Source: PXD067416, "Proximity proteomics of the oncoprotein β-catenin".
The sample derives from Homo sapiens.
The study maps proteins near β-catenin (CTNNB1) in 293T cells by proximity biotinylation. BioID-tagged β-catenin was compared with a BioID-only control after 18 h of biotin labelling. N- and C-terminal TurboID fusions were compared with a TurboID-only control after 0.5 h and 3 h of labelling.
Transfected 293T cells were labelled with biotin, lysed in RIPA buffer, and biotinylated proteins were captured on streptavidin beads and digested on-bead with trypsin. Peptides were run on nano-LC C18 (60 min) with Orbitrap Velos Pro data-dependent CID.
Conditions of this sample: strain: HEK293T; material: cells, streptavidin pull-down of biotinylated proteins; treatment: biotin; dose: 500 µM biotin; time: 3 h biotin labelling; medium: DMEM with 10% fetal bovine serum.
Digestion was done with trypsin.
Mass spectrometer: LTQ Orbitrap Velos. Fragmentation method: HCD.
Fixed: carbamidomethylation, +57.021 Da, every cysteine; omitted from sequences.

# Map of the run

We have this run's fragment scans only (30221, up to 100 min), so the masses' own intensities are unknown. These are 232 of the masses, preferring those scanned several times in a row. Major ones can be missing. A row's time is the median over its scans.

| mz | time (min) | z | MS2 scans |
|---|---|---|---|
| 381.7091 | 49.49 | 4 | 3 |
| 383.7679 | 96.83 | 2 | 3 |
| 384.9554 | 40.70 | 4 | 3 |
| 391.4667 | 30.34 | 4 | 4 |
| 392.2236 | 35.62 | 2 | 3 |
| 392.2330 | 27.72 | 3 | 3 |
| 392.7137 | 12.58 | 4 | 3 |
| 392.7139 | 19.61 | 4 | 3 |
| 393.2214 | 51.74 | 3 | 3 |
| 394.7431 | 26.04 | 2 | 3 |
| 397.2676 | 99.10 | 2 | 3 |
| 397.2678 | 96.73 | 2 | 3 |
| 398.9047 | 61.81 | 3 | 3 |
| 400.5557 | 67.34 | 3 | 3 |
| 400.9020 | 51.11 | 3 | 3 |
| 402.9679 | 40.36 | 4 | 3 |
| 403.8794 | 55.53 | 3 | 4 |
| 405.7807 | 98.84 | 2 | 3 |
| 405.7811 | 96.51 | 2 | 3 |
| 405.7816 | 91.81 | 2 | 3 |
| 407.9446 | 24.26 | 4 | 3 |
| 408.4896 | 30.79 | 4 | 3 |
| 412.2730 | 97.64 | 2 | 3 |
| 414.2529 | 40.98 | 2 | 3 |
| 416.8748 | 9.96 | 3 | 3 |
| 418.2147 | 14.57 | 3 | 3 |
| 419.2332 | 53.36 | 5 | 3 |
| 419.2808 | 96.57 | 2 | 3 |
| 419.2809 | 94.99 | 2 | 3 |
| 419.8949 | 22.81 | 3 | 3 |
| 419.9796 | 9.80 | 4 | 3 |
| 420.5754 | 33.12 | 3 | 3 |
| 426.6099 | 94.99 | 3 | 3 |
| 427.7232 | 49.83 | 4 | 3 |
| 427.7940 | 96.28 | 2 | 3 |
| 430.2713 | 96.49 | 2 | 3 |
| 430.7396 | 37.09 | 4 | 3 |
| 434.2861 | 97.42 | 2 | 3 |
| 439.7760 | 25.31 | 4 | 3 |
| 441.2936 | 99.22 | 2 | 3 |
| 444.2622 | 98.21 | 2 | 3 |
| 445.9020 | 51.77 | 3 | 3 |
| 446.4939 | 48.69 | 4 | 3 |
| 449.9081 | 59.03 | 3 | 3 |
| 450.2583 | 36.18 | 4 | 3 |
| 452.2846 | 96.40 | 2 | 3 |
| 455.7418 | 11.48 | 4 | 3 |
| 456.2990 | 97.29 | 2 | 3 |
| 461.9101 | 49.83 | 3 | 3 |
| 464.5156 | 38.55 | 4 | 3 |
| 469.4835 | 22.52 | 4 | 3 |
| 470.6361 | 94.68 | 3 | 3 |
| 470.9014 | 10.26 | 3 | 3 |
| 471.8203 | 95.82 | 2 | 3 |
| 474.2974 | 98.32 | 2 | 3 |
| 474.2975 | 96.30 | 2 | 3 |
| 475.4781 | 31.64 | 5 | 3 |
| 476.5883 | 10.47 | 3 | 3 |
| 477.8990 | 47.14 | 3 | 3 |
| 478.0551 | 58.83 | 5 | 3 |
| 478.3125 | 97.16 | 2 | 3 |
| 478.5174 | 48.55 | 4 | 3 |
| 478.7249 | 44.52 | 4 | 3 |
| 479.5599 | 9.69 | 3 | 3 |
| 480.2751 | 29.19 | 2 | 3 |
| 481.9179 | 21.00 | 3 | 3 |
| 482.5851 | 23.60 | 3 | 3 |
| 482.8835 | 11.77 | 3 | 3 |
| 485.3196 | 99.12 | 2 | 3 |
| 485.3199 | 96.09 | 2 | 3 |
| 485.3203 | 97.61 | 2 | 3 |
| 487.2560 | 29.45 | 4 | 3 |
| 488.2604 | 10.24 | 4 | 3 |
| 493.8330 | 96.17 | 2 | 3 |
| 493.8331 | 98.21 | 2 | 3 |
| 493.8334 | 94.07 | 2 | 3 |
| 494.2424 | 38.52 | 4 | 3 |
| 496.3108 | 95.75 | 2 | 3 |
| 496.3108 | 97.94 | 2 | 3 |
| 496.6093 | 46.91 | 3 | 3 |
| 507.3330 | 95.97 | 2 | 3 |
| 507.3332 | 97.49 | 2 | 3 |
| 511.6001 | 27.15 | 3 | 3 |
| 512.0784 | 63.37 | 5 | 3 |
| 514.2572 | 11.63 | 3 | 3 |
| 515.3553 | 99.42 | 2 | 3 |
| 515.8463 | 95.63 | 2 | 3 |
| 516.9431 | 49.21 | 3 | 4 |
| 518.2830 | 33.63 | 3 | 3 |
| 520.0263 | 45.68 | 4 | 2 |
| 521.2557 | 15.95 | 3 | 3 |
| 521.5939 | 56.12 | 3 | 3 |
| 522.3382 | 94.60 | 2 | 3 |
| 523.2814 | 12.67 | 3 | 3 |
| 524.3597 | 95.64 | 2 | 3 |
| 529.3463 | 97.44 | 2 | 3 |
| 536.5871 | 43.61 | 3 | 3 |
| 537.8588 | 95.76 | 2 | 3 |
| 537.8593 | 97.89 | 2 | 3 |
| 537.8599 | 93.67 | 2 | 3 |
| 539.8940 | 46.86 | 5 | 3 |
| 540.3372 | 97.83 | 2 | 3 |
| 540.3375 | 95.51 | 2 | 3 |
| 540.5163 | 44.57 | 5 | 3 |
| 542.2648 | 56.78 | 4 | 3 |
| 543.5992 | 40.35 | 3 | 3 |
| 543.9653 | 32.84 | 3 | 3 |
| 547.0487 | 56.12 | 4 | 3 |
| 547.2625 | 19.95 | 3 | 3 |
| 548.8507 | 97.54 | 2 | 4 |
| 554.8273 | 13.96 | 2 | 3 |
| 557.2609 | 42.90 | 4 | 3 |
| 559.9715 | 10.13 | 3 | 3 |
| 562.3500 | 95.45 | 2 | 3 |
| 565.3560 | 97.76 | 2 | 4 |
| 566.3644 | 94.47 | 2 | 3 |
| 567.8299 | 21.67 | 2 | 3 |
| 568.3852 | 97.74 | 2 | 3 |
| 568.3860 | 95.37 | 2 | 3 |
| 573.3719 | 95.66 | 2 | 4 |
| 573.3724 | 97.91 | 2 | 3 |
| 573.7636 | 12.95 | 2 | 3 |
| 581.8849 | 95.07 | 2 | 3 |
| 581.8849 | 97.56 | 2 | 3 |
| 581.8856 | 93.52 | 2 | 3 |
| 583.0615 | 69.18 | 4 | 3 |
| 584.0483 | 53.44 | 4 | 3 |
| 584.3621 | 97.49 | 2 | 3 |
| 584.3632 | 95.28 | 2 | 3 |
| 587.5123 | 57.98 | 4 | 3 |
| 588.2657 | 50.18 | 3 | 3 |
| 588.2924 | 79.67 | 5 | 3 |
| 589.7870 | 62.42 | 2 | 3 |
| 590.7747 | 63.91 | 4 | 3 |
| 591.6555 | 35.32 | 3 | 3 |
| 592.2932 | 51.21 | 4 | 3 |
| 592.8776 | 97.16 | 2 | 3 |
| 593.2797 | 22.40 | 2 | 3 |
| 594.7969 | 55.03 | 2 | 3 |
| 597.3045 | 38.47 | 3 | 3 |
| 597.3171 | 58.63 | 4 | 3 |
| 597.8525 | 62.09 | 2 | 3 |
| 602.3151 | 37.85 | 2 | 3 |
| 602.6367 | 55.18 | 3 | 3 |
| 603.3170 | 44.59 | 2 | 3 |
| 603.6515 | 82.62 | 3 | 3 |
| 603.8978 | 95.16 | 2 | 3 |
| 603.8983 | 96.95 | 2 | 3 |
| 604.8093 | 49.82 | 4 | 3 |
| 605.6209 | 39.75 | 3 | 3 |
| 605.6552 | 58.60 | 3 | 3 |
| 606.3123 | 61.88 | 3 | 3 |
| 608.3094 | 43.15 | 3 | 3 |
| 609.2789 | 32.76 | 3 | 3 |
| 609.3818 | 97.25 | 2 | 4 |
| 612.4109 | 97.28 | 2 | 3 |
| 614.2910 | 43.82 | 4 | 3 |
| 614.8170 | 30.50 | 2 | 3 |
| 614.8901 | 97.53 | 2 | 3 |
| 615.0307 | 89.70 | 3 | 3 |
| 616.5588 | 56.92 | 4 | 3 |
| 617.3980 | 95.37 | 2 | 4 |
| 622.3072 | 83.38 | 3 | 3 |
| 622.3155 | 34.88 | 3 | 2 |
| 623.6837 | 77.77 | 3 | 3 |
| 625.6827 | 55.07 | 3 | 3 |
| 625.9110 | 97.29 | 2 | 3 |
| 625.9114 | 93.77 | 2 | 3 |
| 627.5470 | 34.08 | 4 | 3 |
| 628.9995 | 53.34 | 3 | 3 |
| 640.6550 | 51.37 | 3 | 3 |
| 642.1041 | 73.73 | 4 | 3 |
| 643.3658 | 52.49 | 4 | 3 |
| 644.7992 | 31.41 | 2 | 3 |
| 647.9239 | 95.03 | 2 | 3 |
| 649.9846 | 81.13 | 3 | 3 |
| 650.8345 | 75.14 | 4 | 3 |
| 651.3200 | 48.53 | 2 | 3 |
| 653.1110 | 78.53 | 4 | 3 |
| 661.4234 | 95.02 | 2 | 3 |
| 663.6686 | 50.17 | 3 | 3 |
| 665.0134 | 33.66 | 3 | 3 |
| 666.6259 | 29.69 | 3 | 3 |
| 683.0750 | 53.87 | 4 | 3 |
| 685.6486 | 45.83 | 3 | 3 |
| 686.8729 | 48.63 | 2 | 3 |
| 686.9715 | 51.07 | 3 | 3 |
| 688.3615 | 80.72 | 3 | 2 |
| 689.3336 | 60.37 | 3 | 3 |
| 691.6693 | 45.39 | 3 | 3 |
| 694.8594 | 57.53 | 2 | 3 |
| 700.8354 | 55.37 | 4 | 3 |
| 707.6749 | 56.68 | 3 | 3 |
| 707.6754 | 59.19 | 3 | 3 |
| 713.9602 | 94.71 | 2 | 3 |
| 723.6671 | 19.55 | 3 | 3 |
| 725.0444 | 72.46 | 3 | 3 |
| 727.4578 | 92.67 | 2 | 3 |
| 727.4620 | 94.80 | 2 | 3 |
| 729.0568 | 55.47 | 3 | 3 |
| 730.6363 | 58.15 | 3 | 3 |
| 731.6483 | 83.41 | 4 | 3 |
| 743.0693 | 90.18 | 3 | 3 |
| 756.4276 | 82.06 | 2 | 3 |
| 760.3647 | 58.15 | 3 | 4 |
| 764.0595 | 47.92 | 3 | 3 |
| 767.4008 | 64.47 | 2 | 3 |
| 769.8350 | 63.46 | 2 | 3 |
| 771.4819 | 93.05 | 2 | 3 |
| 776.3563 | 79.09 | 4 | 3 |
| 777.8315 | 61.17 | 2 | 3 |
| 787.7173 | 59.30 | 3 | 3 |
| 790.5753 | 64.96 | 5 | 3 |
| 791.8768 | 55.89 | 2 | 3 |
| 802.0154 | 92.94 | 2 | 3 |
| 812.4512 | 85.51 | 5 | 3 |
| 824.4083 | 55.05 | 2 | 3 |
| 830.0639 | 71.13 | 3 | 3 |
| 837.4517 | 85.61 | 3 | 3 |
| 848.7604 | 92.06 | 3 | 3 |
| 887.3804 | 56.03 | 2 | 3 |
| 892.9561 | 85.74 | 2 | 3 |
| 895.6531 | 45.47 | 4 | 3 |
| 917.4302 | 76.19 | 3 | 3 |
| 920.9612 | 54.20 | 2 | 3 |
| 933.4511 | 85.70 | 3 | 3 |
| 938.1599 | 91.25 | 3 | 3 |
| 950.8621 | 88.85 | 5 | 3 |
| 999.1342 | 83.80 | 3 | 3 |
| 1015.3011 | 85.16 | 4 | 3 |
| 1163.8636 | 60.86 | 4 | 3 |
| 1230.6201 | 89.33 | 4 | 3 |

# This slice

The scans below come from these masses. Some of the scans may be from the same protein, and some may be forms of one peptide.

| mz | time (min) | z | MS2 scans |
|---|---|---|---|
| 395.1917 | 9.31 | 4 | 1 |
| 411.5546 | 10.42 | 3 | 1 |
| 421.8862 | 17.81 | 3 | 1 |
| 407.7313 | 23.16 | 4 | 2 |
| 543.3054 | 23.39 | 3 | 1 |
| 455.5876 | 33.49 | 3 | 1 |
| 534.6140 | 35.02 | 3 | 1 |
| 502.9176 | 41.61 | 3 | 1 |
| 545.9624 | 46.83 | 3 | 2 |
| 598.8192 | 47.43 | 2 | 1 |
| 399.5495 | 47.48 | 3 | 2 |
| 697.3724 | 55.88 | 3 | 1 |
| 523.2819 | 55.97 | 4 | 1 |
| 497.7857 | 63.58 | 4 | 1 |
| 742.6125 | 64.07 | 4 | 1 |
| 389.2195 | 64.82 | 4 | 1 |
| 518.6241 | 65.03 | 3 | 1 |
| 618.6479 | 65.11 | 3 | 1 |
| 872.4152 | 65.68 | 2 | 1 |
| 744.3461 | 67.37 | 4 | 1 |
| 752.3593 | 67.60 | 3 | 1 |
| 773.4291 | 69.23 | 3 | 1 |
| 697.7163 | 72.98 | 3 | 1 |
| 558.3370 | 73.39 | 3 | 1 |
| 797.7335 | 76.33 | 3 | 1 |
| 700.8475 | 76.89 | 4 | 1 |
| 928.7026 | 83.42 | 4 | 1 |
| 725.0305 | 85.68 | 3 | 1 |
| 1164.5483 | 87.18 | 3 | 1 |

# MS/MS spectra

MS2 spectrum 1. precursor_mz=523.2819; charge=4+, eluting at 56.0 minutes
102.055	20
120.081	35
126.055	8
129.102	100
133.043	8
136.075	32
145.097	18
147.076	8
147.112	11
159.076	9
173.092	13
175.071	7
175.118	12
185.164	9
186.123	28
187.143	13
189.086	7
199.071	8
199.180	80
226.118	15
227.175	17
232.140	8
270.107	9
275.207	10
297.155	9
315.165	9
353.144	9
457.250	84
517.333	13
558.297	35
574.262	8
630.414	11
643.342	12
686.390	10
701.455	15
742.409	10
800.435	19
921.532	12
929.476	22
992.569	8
Match: LIGKEVCFTIENKTPQGR (90%)
Peak labels: imm E (102.055); imm F (120.081); imm C(cam) (133.043); y1 (175.118); GK internal (186.123); a2 (199.180); PQ internal (226.118); b2 (227.175); y2 (232.140); GKE-18 internal (297.155); GKE internal (315.165); y4 (457.250); y5 (558.297); y6 (686.390); b7 (800.435); y8 (929.476)
Looks chimeric with: ESATADAGYAILEKK/3 at m/z 522.94, with y1 (147.112); y2 (275.207); y4 (517.333); y5 (630.414); y6 (701.455); y8 (921.532); y9 (992.569)

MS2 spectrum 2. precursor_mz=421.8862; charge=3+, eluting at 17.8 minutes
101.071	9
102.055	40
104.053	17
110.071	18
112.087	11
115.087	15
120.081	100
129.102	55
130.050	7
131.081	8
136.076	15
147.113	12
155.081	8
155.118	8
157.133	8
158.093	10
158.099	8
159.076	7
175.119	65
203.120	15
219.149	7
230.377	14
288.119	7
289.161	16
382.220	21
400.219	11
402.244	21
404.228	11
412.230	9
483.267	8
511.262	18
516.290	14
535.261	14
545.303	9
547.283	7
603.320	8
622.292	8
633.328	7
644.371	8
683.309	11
Match: KAAEFNSNLNR (99%)
Peak labels: imm E (102.055); imm R-17 (112.087); imm F (120.081); y1-17 (158.093); y1 (175.119); y2 (289.161); b4 (400.219); y3 (402.244); y4 (516.290); b5 (547.283); y5 (603.320)
Looks chimeric with: RGPAEESSSWR/3 at m/z 421.20, with b4 (382.220); b5 (511.262); y4 (535.261); y5 (622.292)

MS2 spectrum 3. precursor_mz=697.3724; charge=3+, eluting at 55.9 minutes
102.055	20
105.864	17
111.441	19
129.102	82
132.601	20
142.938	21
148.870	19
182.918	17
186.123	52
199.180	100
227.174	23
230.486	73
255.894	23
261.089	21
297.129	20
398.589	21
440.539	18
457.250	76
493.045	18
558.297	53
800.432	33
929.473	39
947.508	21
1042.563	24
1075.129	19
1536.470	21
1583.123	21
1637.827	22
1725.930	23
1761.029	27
Same neutral mass as scan 1, at another charge and at about the same time. Recurring here: scan 1's b2, b7, y4, y5 and y8.
Match: LIGKEVCFTIENKTPQGR (90%)
Peak labels: imm E (102.055); a2 (199.180); b2 (227.174); y4 (457.250); y5 (558.297); b7 (800.432); y8 (929.473); b8 (947.508); y9 (1042.563)

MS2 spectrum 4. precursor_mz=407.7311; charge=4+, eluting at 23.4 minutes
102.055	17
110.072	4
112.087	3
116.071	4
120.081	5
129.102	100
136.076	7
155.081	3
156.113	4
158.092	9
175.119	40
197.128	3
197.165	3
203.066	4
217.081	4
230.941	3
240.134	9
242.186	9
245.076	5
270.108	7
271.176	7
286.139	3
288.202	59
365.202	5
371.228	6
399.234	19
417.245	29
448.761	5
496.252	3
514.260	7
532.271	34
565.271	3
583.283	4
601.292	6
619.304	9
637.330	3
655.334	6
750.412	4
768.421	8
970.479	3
Match: LKEKKPGDLSDELR (95%); alternatively KLEKKPGDLSDELR (5%)
The order of two neighbouring residues is in doubt.
Peak labels for the first candidate: imm E (102.055); imm R-17 (112.087); PG internal (155.081); y1-17 (158.092); y1 (175.119); SD internal (203.066); DE-28 internal (217.081); b2 (242.186); DE internal (245.076); PGD internal (270.108); y2-17 (271.176); GDL internal (286.139); y2 (288.202); b3 (371.228); y3-18 (399.234); y3 (417.245); b8^2 (448.761); y4-18 (514.260); y4 (532.271); y5-18 (601.292); y5 (619.304)

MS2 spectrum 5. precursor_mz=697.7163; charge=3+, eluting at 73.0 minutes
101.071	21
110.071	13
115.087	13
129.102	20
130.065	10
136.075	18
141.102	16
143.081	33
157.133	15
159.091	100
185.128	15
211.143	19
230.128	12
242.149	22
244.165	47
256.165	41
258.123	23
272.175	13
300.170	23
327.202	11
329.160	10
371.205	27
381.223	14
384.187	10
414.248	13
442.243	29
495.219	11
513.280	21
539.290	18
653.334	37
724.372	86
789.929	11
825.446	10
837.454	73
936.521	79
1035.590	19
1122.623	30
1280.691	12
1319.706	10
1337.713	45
Match: AALWALQGGTSVVIANGTHPK (99%)
Peak labels: imm Q (101.071); imm H (110.071); a2 (115.087); y1-18 (129.102); b2 (143.081); AL-28 internal (157.133); imm W (159.091); AL internal (185.128); WA-28 internal (230.128); LQ internal (242.149); y2 (244.165); b3 (256.165); WA internal (258.123); LW-28 internal (272.175); LW internal (300.170); ALW internal (371.205); y3 (381.223); a4 (414.248); b4 (442.243); b5 (513.280); y5 (539.290); y6 (653.334); y7 (724.372); y16^2 (789.929); y17^2 (825.446); y8 (837.454); y9 (936.521); y10 (1035.590); y11 (1122.623); y13 (1280.691); y14-18 (1319.706); y14 (1337.713)

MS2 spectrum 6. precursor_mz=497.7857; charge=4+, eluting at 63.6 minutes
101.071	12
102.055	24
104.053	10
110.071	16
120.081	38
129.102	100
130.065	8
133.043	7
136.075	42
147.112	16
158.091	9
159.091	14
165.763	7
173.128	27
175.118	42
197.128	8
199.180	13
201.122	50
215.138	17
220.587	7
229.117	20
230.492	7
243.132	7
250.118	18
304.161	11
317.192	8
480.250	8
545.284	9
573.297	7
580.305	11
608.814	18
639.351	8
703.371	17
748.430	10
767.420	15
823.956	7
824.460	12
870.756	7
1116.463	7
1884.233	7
Match: VELLKELSRKPDIYER (90%)
Peak labels: imm E (102.055); imm Y (136.075); y1-17 (158.091); y1 (175.118); a2 (201.122); b2 (229.117); y2 (304.161); y4 (580.305); y11^2 (703.371); y12^2 (767.420); y13^2 (823.956); y13^2 M+1 (824.460)

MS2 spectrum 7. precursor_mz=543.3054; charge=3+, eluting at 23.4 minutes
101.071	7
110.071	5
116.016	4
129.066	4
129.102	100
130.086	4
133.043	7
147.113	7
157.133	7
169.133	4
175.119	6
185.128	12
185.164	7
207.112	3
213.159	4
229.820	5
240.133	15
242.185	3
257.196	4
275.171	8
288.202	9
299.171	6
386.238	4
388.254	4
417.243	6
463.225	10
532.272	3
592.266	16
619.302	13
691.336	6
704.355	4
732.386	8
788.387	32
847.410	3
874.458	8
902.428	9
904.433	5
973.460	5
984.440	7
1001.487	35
The same neutral mass as scan 4, at another charge and at about the same time. The peaks in common include scan 4's b2, y1, y2, y3, y4 and y5.
Match: LKEKKPGDLSDELR (99%)
Peak labels: y1 (175.119); b2 (242.185); y2 (288.202); KEK internal (386.238); y3 (417.243); y4 (532.272); y5 (619.302); y6 (732.386); y7 (847.410); y8 (904.433); y9 (1001.487)

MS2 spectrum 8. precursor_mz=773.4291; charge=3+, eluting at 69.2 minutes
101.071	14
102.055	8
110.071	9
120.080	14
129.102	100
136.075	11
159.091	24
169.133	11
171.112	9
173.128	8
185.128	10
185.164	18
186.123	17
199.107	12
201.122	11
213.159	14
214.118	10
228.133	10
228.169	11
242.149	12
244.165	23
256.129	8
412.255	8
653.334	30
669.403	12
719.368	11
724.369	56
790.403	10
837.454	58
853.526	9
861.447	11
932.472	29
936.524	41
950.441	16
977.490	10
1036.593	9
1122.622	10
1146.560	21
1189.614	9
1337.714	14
Compared with scan 5, this peptide measures about 227.14 Da heavier. Shared peaks include scan 5's y2, y6, y7, y8, y9, y11 and y14.
Match: VKAALWALQGGTSVVIANGTHPK (90%)
Peak labels: imm Q (101.071); imm H (110.071); y1-18 (129.102); imm W (159.091); AL internal (185.128); VI-28 internal (185.164); VI internal (213.159); b2 (228.169); LQ internal (242.149); y2 (244.165); y6 (653.334); b6 (669.403); y7 (724.369); y8 (837.454); b8 (853.526); y9 (936.524); y11 (1122.622); y14 (1337.714)

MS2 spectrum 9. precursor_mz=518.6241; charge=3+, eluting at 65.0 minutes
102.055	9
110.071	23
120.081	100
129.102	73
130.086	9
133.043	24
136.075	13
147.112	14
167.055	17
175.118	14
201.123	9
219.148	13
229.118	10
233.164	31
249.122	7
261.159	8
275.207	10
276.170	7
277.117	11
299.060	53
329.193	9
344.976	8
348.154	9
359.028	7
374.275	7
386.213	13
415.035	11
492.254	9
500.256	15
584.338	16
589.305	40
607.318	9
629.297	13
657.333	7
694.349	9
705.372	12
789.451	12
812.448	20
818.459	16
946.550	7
Match: IFEAFKLTDDVKK (99%)
Peak labels: imm E (102.055); imm F (120.081); y1-18 (129.102); y1-17 (130.086); y1 (147.112); a2 (233.164); b2 (261.159); y2 (275.207); FEA internal (348.154); y3 (374.275); y6 (705.372); y7 (818.459); y8 (946.550)

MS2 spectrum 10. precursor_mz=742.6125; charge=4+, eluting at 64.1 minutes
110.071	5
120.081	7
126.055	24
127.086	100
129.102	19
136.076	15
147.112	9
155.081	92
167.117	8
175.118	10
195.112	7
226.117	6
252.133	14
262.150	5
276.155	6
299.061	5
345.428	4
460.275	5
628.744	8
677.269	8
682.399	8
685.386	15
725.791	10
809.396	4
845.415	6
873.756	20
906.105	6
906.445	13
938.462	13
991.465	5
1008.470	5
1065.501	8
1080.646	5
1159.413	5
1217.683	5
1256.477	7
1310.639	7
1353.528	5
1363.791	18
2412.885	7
Match: GPPPPPGDENREMDDPSVGPKIPQALEK (90%)
Peak labels: a2 (127.086); y1-18 (129.102); y1 (147.112); b2 (155.081); PP-28 internal (167.117); PP internal (195.112); PQ internal (226.117); b3 (252.133); y2 (276.155); y4 (460.275); y13^2 (682.399); y6 (685.386); y24^3 (873.756); y25^3 (906.105); y25^3 M+1 (906.445); y26^3 (938.462); y10 (1080.646); y13 (1363.791)

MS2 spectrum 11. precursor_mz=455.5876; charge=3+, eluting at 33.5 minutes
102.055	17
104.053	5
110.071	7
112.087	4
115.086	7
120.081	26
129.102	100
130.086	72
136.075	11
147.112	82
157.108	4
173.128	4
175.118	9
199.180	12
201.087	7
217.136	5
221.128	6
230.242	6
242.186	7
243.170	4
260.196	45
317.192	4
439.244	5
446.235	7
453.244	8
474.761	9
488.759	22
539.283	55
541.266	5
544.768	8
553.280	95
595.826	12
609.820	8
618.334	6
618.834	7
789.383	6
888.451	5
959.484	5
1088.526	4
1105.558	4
Match: RMNRFTVAELK (90%)
Peak labels: imm E (102.055); imm M (104.053); imm R-17 (112.087); imm F (120.081); y1-18 (129.102); y1-17 (130.086); y1 (147.112); AE internal (201.087); y2-18 (242.186); y2-17 (243.170); y2 (260.196); b7^2 (453.244); b8^2 (488.759); b4-17 (541.266); b9-17^2 (544.768); b9^2 (553.280); b10^2 (609.820); b6-17 (789.383); b7-17 (888.451); b8-17 (959.484); b9-17 (1088.526); b9 (1105.558)

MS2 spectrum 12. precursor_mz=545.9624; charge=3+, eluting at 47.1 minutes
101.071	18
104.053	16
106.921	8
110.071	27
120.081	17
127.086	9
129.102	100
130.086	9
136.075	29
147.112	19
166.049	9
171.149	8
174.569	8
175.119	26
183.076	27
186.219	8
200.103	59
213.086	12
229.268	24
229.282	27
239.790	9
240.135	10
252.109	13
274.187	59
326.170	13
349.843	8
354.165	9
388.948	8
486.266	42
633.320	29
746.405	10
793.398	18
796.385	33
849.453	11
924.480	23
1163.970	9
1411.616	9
Match: no confident match

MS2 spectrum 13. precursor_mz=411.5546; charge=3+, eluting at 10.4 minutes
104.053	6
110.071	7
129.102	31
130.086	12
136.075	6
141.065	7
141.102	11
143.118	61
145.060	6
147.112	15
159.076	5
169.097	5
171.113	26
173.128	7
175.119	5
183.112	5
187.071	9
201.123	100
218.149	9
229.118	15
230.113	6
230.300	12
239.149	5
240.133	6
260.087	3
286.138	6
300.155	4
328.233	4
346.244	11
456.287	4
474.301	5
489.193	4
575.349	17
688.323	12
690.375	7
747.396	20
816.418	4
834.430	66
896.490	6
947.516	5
Match: VADISGDTQKAK (99%)
Peak labels: y1-18 (129.102); y1-17 (130.086); a2 (143.118); SG internal (145.060); y1 (147.112); AD-28 internal (159.076); b2 (171.113); AD internal (187.071); y2-17 (201.123); y2 (218.149); DI internal (229.118); TQ internal (230.113); SGD internal (260.087); b3 (286.138); ADI internal (300.155); y3-18 (328.233); y3 (346.244); y4 (474.301); y5 (575.349); y6 (690.375); y7 (747.396); y8-18 (816.418); y8 (834.430); y9 (947.516)

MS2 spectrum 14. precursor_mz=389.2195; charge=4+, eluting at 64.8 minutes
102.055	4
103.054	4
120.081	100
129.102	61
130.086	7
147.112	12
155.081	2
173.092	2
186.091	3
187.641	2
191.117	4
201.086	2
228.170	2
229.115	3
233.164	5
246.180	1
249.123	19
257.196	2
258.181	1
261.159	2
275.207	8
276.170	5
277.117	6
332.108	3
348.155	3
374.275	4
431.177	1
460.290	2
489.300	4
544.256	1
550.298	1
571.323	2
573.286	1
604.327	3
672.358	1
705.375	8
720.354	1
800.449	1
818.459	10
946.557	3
The same neutral mass as scan 9, at another charge and at about the same time. Recurring here: that scan's b2, y1, y2, y3, y6, y7 and y8.
Match: IFEAFKLTDDVKK (99%)
Peak labels: imm E (102.055); imm F (120.081); y1-18 (129.102); y1-17 (130.086); y1 (147.112); EA-28 internal (173.092); y3^2 (187.641); EA internal (201.086); VK internal (228.170); a2 (233.164); FE-28 internal (249.123); y2-18 (257.196); y2-17 (258.181); b2 (261.159); y2 (275.207); FK internal (276.170); FE internal (277.117); TDD internal (332.108); FEA internal (348.155); y3 (374.275); TDDV internal (431.177); AFKL internal (460.290); y4 (489.300); y5 (604.327); y6 (705.375); y7-18 (800.449); y7 (818.459); y8 (946.557)

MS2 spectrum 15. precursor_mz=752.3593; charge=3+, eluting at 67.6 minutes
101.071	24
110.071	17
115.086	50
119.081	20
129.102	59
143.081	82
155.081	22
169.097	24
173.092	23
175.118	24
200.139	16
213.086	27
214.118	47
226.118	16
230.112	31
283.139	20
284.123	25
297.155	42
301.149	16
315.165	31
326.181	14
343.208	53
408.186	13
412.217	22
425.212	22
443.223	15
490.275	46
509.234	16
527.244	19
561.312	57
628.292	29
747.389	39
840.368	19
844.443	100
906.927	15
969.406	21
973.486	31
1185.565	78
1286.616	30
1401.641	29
Match: AAATQPDAKDTPDEPWAFPAR (99%)
Peak labels: imm Q (101.071); a2 (115.086); b2 (143.081); AT-18 internal (155.081); PA internal (169.097); AT internal (173.092); y1 (175.118); AK internal (200.139); PD internal (213.086); b3 (214.118); QP internal (226.118); TQ internal (230.112); ATQ-18 internal (283.139); PDA internal (284.123); b4-18 (297.155); ATQ internal (301.149); b4 (315.165); y3-17 (326.181); y3 (343.208); PDAK internal (412.217); b5-18 (425.212); b5 (443.223); y4 (490.275); b11-17^2 (527.244); y5 (561.312); PDAKDT internal (628.292); y6 (747.389); y7 (844.443); y16^2 (906.927); y8 (973.486); y10 (1185.565); y11 (1286.616); y12 (1401.641)

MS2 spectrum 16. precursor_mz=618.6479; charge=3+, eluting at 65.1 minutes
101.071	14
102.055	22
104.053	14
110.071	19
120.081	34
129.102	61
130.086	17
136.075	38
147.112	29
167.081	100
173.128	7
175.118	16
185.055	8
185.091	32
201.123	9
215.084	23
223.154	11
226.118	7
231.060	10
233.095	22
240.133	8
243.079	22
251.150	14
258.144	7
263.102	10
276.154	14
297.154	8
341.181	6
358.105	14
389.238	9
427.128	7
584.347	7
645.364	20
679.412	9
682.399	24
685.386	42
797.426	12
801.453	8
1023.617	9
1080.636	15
Compared with scan 10, the neutral mass is about 1113.50 Da lighter. Shared peaks include that scan's y1, y2, y6, y10 and y13^2.
Match: EMDDPSVGPKIPQALEK (99%)
Peak labels: imm Q (101.071); a1 (102.055); imm M (104.053); y1-18 (129.102); y1-17 (130.086); y1 (147.112); a2 (233.095); b2-18 (243.079); y2-18 (258.144); y2 (276.154); PQA internal (297.154); PSVG internal (341.181); b3-18 (358.105); y3 (389.238); y13^2 (682.399); y6 (685.386); y15^2 (797.426); y9 (1023.617); y10 (1080.636)

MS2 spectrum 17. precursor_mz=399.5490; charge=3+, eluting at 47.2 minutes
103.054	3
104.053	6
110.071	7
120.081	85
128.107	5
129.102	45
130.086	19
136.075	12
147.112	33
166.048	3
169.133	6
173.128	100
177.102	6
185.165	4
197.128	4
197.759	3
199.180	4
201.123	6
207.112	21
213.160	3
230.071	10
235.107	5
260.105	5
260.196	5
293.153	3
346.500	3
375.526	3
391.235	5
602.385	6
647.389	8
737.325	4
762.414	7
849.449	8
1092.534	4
Match: SLFSDKQMIK (99%)
Peak labels: imm M (104.053); imm F (120.081); y1-18 (129.102); y1-17 (130.086); y1 (147.112); a2 (173.128); b2 (201.123); FS-28 internal (207.112); FS internal (235.107); QM internal (260.105); y2 (260.196); y3 (391.235); y5 (647.389); y6 (762.414); y7 (849.449)

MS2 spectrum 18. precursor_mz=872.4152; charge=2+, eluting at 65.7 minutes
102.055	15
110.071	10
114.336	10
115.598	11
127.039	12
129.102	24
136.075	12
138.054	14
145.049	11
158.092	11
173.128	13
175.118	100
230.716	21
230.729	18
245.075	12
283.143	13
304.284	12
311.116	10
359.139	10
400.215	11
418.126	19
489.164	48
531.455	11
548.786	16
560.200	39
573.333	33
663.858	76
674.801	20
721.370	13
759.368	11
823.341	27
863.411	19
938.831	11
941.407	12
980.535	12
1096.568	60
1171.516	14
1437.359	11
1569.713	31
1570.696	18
Match: [Acetyl]-MEDAAAPGRTEGVLER (90%)
Peak labels: imm E (102.055); y1-17 (158.092); y1 (175.118); ED internal (245.075); y3-17 (400.215); b3 (418.126); b4 (489.164); y10-17^2 (548.786); b5 (560.200); y5 (573.333); y13^2 (663.858); y14^2 (721.370); precursor-18^2 (863.411); b9 (941.407); y10-17 (1096.568); b15 (1569.713)

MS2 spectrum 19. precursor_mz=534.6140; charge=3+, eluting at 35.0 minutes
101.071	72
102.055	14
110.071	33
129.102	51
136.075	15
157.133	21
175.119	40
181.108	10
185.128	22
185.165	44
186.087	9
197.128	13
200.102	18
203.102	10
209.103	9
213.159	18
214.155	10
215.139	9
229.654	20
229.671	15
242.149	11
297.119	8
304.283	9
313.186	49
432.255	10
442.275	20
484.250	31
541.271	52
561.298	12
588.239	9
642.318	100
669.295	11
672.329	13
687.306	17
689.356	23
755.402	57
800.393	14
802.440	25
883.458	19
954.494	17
Match: HAEYSVILQEKER (99%)
Peak labels: imm Q (101.071); imm E (102.055); imm H (110.071); imm Y (136.075); y1 (175.119); a2 (181.108); b2 (209.103); y3 (432.255); y4 (561.298); b5 (588.239); b6-18 (669.295); y5-17 (672.329); b6 (687.306); y5 (689.356); b7 (800.393); y6 (802.440)
Looks chimeric with: IAQITGPPDR/2 at m/z 534.30, with b2 (185.128); b3 (313.186); y4 (484.250); y5 (541.271); y6 (642.318); y7 (755.402); y8 (883.458); y9 (954.494)

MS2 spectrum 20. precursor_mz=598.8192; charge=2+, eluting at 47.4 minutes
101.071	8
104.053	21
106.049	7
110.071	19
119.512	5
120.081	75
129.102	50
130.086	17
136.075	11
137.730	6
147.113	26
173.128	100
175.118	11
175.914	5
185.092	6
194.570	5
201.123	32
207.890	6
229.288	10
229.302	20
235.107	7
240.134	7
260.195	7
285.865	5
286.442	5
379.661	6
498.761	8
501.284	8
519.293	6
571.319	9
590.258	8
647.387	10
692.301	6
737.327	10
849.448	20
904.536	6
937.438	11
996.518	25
Same neutral mass as scan 17, in a different charge state and at about the same time. The peaks in common include scan 17's b2, y1, y2, y5 and y7.
Match: SLFSDKQMIK (99%)
Peak labels: imm Q (101.071); imm M (104.053); imm F (120.081); y1-18 (129.102); y1-17 (130.086); y1 (147.113); a2 (173.128); b2 (201.123); FS internal (235.107); y2 (260.195); y8^2 (498.761); y4-18 (501.284); y4 (519.293); y5 (647.387); y7 (849.448); b8 (937.438); y8 (996.518)

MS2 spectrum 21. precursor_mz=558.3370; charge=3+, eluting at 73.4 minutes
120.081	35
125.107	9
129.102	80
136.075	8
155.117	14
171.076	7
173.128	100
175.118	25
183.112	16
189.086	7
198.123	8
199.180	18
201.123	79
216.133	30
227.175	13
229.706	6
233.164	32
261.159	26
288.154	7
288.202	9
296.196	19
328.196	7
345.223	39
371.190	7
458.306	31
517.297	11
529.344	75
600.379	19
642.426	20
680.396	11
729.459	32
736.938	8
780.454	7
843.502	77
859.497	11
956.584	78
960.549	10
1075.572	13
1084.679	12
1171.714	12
Match: LSLSTSKLNSLAIGLR (99%)
Peak labels: ST-18 internal (171.076); a2 (173.128); y1 (175.118); b2-18 (183.112); ST internal (189.086); SK-18 internal (198.123); b2 (201.123); SK internal (216.133); SLS internal (288.154); y2 (288.202); b3-18 (296.196); y3-17 (328.196); y3 (345.223); y4 (458.306); y5 (529.344); y6 (642.426); y13^2 (680.396); y7 (729.459); y14^2 (736.938); y15^2 (780.454); y8 (843.502); y9 (956.584); y10 (1084.679); y11 (1171.714)

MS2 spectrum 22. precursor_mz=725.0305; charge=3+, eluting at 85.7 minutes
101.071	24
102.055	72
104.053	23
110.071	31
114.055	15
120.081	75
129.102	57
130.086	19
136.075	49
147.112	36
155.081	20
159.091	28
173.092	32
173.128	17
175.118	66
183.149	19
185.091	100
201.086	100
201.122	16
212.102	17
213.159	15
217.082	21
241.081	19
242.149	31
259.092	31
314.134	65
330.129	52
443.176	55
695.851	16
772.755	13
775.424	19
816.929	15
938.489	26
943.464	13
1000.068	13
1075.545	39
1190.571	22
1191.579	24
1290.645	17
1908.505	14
Match: [Acetyl]-AAEEVLQTVDHYKTEIER (99%)
Peak labels: imm Q (101.071); imm E (102.055); imm H (110.071); b1 (114.055); imm Y (136.075); y1 (175.118); b2 (185.091); b3 (314.134); AEE internal (330.129); b4 (443.176); y11^2 (695.851); y6 (775.424); y7 (938.489); y8 (1075.545); y9 (1190.571); y9 M+1 (1191.579)

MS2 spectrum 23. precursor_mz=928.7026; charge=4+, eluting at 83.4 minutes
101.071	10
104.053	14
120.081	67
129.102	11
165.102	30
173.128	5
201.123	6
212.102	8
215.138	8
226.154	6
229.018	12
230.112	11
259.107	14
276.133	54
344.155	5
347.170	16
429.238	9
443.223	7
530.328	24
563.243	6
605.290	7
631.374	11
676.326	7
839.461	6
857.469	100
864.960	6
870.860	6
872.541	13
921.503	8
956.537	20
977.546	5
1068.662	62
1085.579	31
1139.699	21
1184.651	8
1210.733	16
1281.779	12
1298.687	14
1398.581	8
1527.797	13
Match: FQAEASEKDSSSMMQTLLTVTQNVEVPETPKASK (90%)
Peak labels: imm Q (101.071); imm M (104.053); imm F (120.081); y1-18 (129.102); TV-28 internal (173.128); TV internal (201.123); QT-18 internal (212.102); TL internal (215.138); PK internal (226.154); QT internal (230.112); b2-17 (259.107); b2 (276.133); TQN internal (344.155); b3 (347.170); y8^2 (429.238); VTQN internal (443.223); y5 (530.328); y6 (631.374); y8-18 (839.461); y8 (857.469); b16-18^2 (870.860); y9 (956.537); y18^2 (977.546); y10 (1085.579); y11 (1184.651); y12 (1298.687); b13 (1398.581); y14 (1527.797)

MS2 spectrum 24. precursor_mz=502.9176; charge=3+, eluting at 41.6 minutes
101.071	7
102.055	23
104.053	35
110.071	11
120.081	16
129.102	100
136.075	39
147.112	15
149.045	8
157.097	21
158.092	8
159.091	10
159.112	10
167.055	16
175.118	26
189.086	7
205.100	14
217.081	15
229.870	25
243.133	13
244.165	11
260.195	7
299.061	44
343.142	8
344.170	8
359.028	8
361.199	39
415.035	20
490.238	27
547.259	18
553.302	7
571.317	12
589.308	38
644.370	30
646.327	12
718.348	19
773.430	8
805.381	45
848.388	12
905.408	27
Match: AKQAATMSEVEWR (98%)
Peak labels: imm Q (101.071); imm E (102.055); imm M (104.053); y1-17 (158.092); imm W (159.091); y1 (175.118); y2-17 (344.170); y2 (361.199); y3 (490.238); b6-18 (553.302); b6 (571.317); y4 (589.308); y5 (718.348); y6 (805.381)

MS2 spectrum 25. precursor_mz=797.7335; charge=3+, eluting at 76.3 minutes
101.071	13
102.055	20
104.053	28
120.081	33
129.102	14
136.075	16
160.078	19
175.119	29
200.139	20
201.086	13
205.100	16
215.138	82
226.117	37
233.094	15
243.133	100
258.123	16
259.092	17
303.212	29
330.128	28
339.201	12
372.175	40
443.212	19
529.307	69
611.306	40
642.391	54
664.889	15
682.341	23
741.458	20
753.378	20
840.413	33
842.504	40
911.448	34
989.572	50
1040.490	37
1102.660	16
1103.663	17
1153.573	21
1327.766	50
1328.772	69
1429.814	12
Match: IEEAMDGSETPQLFTVLPEKR via the M+1 peak (70%); alternatively IEEAMDGSETPQ[Deamidated]LFTVLPEKR (20%)
The extra dalton could be deamidation or an isotope peak.
Peak labels for the first candidate: imm Q (101.071); imm E (102.055); imm M (104.053); imm F (120.081); y1 (175.119); EA internal (201.086); a2 (215.138); PQ internal (226.117); b2 (243.133); EE internal (259.092); y2 (303.212); EEA internal (330.128); PQL internal (339.201); b3 (372.175); b4 (443.212); y4 (529.307); y5 (642.391); y6 (741.458); y7 (842.504); y8 (989.572); y9 (1102.660); y9 M+1 (1103.663); y11 (1327.766); y11 M+1 (1328.772)

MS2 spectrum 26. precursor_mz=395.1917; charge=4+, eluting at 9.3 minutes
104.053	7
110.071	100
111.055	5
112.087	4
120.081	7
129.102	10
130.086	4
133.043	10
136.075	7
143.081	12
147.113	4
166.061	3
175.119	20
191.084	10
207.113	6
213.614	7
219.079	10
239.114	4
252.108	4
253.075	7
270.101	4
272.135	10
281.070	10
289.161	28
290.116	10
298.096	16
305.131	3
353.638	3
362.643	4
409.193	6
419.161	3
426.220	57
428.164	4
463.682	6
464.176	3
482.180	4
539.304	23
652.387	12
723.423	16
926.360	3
Match: CHTTHSMALIHNR (99%)
Peak labels: imm M (104.053); imm H (110.071); imm R-17 (112.087); a1 (133.043); y1 (175.119); SM-28 internal (191.084); y3^2 (213.614); SM internal (219.079); HT internal (239.114); HN internal (252.108); a2 (270.101); y2-17 (272.135); y2 (289.161); SMA internal (290.116); b2 (298.096); b6-18^2 (353.638); b6^2 (362.643); y3-17 (409.193); b7-18^2 (419.161); y3 (426.220); b7^2 (428.164); b8^2 (463.682); b4-18 (482.180); y4 (539.304); y5 (652.387); y6 (723.423); b8 (926.360)

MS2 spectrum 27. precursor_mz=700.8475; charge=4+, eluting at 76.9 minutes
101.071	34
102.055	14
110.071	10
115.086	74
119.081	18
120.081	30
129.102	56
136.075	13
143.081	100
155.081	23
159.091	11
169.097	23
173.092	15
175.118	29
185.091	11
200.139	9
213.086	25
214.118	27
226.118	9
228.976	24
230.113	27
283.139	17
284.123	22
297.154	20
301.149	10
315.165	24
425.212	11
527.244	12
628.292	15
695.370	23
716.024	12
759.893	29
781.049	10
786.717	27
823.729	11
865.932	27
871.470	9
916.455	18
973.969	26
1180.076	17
Relative to scan 15, the neutral mass is about 545.30 Da heavier. Recurring here: scan 15's b2, b3, b4 and y1.
Match: AAATQPDAKDTPDEPWAFPAREFLR (90%)
Peak labels: imm Q (101.071); imm E (102.055); a2 (115.086); imm F (120.081); b2 (143.081); AT-18 internal (155.081); imm W (159.091); PA internal (169.097); AT internal (173.092); y1 (175.118); PD-28 internal (185.091); AK internal (200.139); PD internal (213.086); b3 (214.118); QP internal (226.118); TQ internal (230.113); ATQ-18 internal (283.139); PDA internal (284.123); b4-18 (297.154); ATQ internal (301.149); b4 (315.165); b5-18 (425.212); b11-17^2 (527.244); PDAKDT internal (628.292); y11^2 (695.370); y18^3 (716.024); y12^2 (759.893); y20^3 (786.717); y14^2 (865.932); y7-17 (871.470); y15^2 (916.455); y16^2 (973.969)

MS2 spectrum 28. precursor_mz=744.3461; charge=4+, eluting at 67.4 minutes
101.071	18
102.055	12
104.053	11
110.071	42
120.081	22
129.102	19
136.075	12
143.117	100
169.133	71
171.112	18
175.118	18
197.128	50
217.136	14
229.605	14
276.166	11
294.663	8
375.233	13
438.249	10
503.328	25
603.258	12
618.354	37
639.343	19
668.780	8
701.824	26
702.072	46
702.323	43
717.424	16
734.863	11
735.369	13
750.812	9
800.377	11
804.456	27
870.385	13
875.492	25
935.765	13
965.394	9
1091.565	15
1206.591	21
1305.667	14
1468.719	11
Match: GIPVMGHSEGICHMYVDSEASVDKVTR (90%)
Peak labels: imm E (102.055); imm M (104.053); imm H (110.071); imm Y (136.075); a2 (143.117); PV-28 internal (169.133); b2 (171.112); y1 (175.118); PV internal (197.128); y2 (276.166); y3 (375.233); y8^2 (438.249); y4 (503.328); y5 (618.354); y25^4 (701.824); y25^4 M+1 (702.072); y25^4 M+2 (702.323); y6 (717.424); y13^2 (734.863); y13^2 M+1 (735.369); y14^2 (800.377); y7 (804.456); y8 (875.492); y10 (1091.565); y11 (1206.591); y12 (1305.667); y13 (1468.719)

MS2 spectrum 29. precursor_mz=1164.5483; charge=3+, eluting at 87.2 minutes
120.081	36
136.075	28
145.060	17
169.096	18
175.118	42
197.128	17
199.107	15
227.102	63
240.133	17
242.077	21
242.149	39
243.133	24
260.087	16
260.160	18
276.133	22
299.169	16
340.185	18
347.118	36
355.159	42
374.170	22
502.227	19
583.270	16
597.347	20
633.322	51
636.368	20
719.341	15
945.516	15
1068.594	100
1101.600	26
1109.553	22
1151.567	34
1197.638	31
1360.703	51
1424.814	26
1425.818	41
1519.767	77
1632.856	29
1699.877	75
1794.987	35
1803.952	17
Match: GSDSPAADVEIEYVTEEPEIYEPNFIFFKR (90%)
Peak labels: imm F (120.081); imm Y (136.075); b2 (145.060); y1 (175.118); PAA internal (240.133); b3-18 (242.077); b3 (260.087); PEI internal (340.185); b4 (347.118); PAAD internal (355.159); PAADVE internal (583.270); y4 (597.347); y8 (1068.594); y9 (1197.638); y10 (1360.703); y13 (1699.877)

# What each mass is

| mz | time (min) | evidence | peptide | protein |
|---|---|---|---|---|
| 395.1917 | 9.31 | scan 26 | CHTTHSMALIHNR | MCM4 |
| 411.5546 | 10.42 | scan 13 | VADISGDTQKAK | SND1 |
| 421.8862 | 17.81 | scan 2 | KAAEFNSNLNR | PHF10 |
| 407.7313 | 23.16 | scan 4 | LKEKKPGDLSDELR | SF3B2 |
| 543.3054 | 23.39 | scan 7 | LKEKKPGDLSDELR | SF3B2 |
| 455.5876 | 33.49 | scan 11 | RMNRFTVAELK | SF3B2 |
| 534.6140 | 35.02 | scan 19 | HAEYSVILQEKER | PHF10 |
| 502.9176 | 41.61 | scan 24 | AKQAATMSEVEWR | SRP68 |
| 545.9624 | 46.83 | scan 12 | unknown | - |
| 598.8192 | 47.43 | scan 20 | SLFSDKQMIK | MCM4 |
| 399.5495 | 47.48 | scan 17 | SLFSDKQMIK | MCM4 |
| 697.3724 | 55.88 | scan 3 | LIGKEVCFTIENKTPQGR | SND1 |
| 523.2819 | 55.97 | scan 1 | LIGKEVCFTIENKTPQGR | SND1 |
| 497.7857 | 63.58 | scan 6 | VELLKELSRKPDIYER | MCM4 |
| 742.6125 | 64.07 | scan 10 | GPPPPPGDENREMDDPSVGPKIPQALEK | SF3B2 |
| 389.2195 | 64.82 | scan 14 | IFEAFKLTDDVKK | SF3B2 |
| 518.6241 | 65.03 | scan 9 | IFEAFKLTDDVKK | SF3B2 |
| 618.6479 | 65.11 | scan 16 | EMDDPSVGPKIPQALEK | SF3B2 |
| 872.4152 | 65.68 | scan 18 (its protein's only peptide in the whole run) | [Acetyl]-MEDAAAPGRTEGVLER | C1orf50 (rests on one peptide) |
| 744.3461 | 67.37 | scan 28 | GIPVMGHSEGICHMYVDSEASVDKVTR | ALDH18A1 |
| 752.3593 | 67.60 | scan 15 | AAATQPDAKDTPDEPWAFPAR | SND1 |
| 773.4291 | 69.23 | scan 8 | VKAALWALQGGTSVVIANGTHPK | ALDH18A1 |
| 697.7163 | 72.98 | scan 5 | AALWALQGGTSVVIANGTHPK | ALDH18A1 |
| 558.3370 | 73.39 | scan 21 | LSLSTSKLNSLAIGLR | ALDH18A1 |
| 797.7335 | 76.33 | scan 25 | IEEAMDGSETPQLFTVLPEKR via the M+1 peak (uncertain) | SF3B2 |
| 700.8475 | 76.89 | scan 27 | AAATQPDAKDTPDEPWAFPAREFLR | SND1 |
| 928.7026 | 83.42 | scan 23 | FQAEASEKDSSSMMQTLLTVTQNVEVPETPKASK | MAGED2 |
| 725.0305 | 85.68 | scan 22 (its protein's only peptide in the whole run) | [Acetyl]-AAEEVLQTVDHYKTEIER | BICD1 (rests on one peptide) |
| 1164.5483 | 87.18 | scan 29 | GSDSPAADVEIEYVTEEPEIYEPNFIFFKR | SF3B2 |

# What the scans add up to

- Scans 1, 3, 13, 15 and 27: 4 peptides of Staphylococcal nuclease domain-containing protein 1 (SND1, Q7KZF4). These scans cover residues 63-87, 90-107 and 504-515 of its 910 residues.
- Scans 2 and 19: 2 peptides of PHD finger protein 10 (PHF10, Q8WUB8). These scans cover residues 158-170 and 206-216 of its 498 residues.
- Scans 4, 7, 9, 10, 11, 14, 16, 25 and 29: 7 peptides of Splicing factor 3B subunit 2 (SF3B2, Q13435). These scans cover residues 248-275, 359-401, 456-466, 601-614 and 771-791 of its 895 residues.
- Scans 5, 8, 21 and 28: 4 peptides of Delta-1-pyrroline-5-carboxylate synthase (ALDH18A1, P54886). These scans cover residues 312-334, 426-441 and 573-599 of its 795 residues.
- Scans 6, 17, 20 and 26: 3 peptides of DNA replication licensing factor MCM4 (MCM4, P33991). These scans cover residues 331-353 and 446-461 of its 863 residues.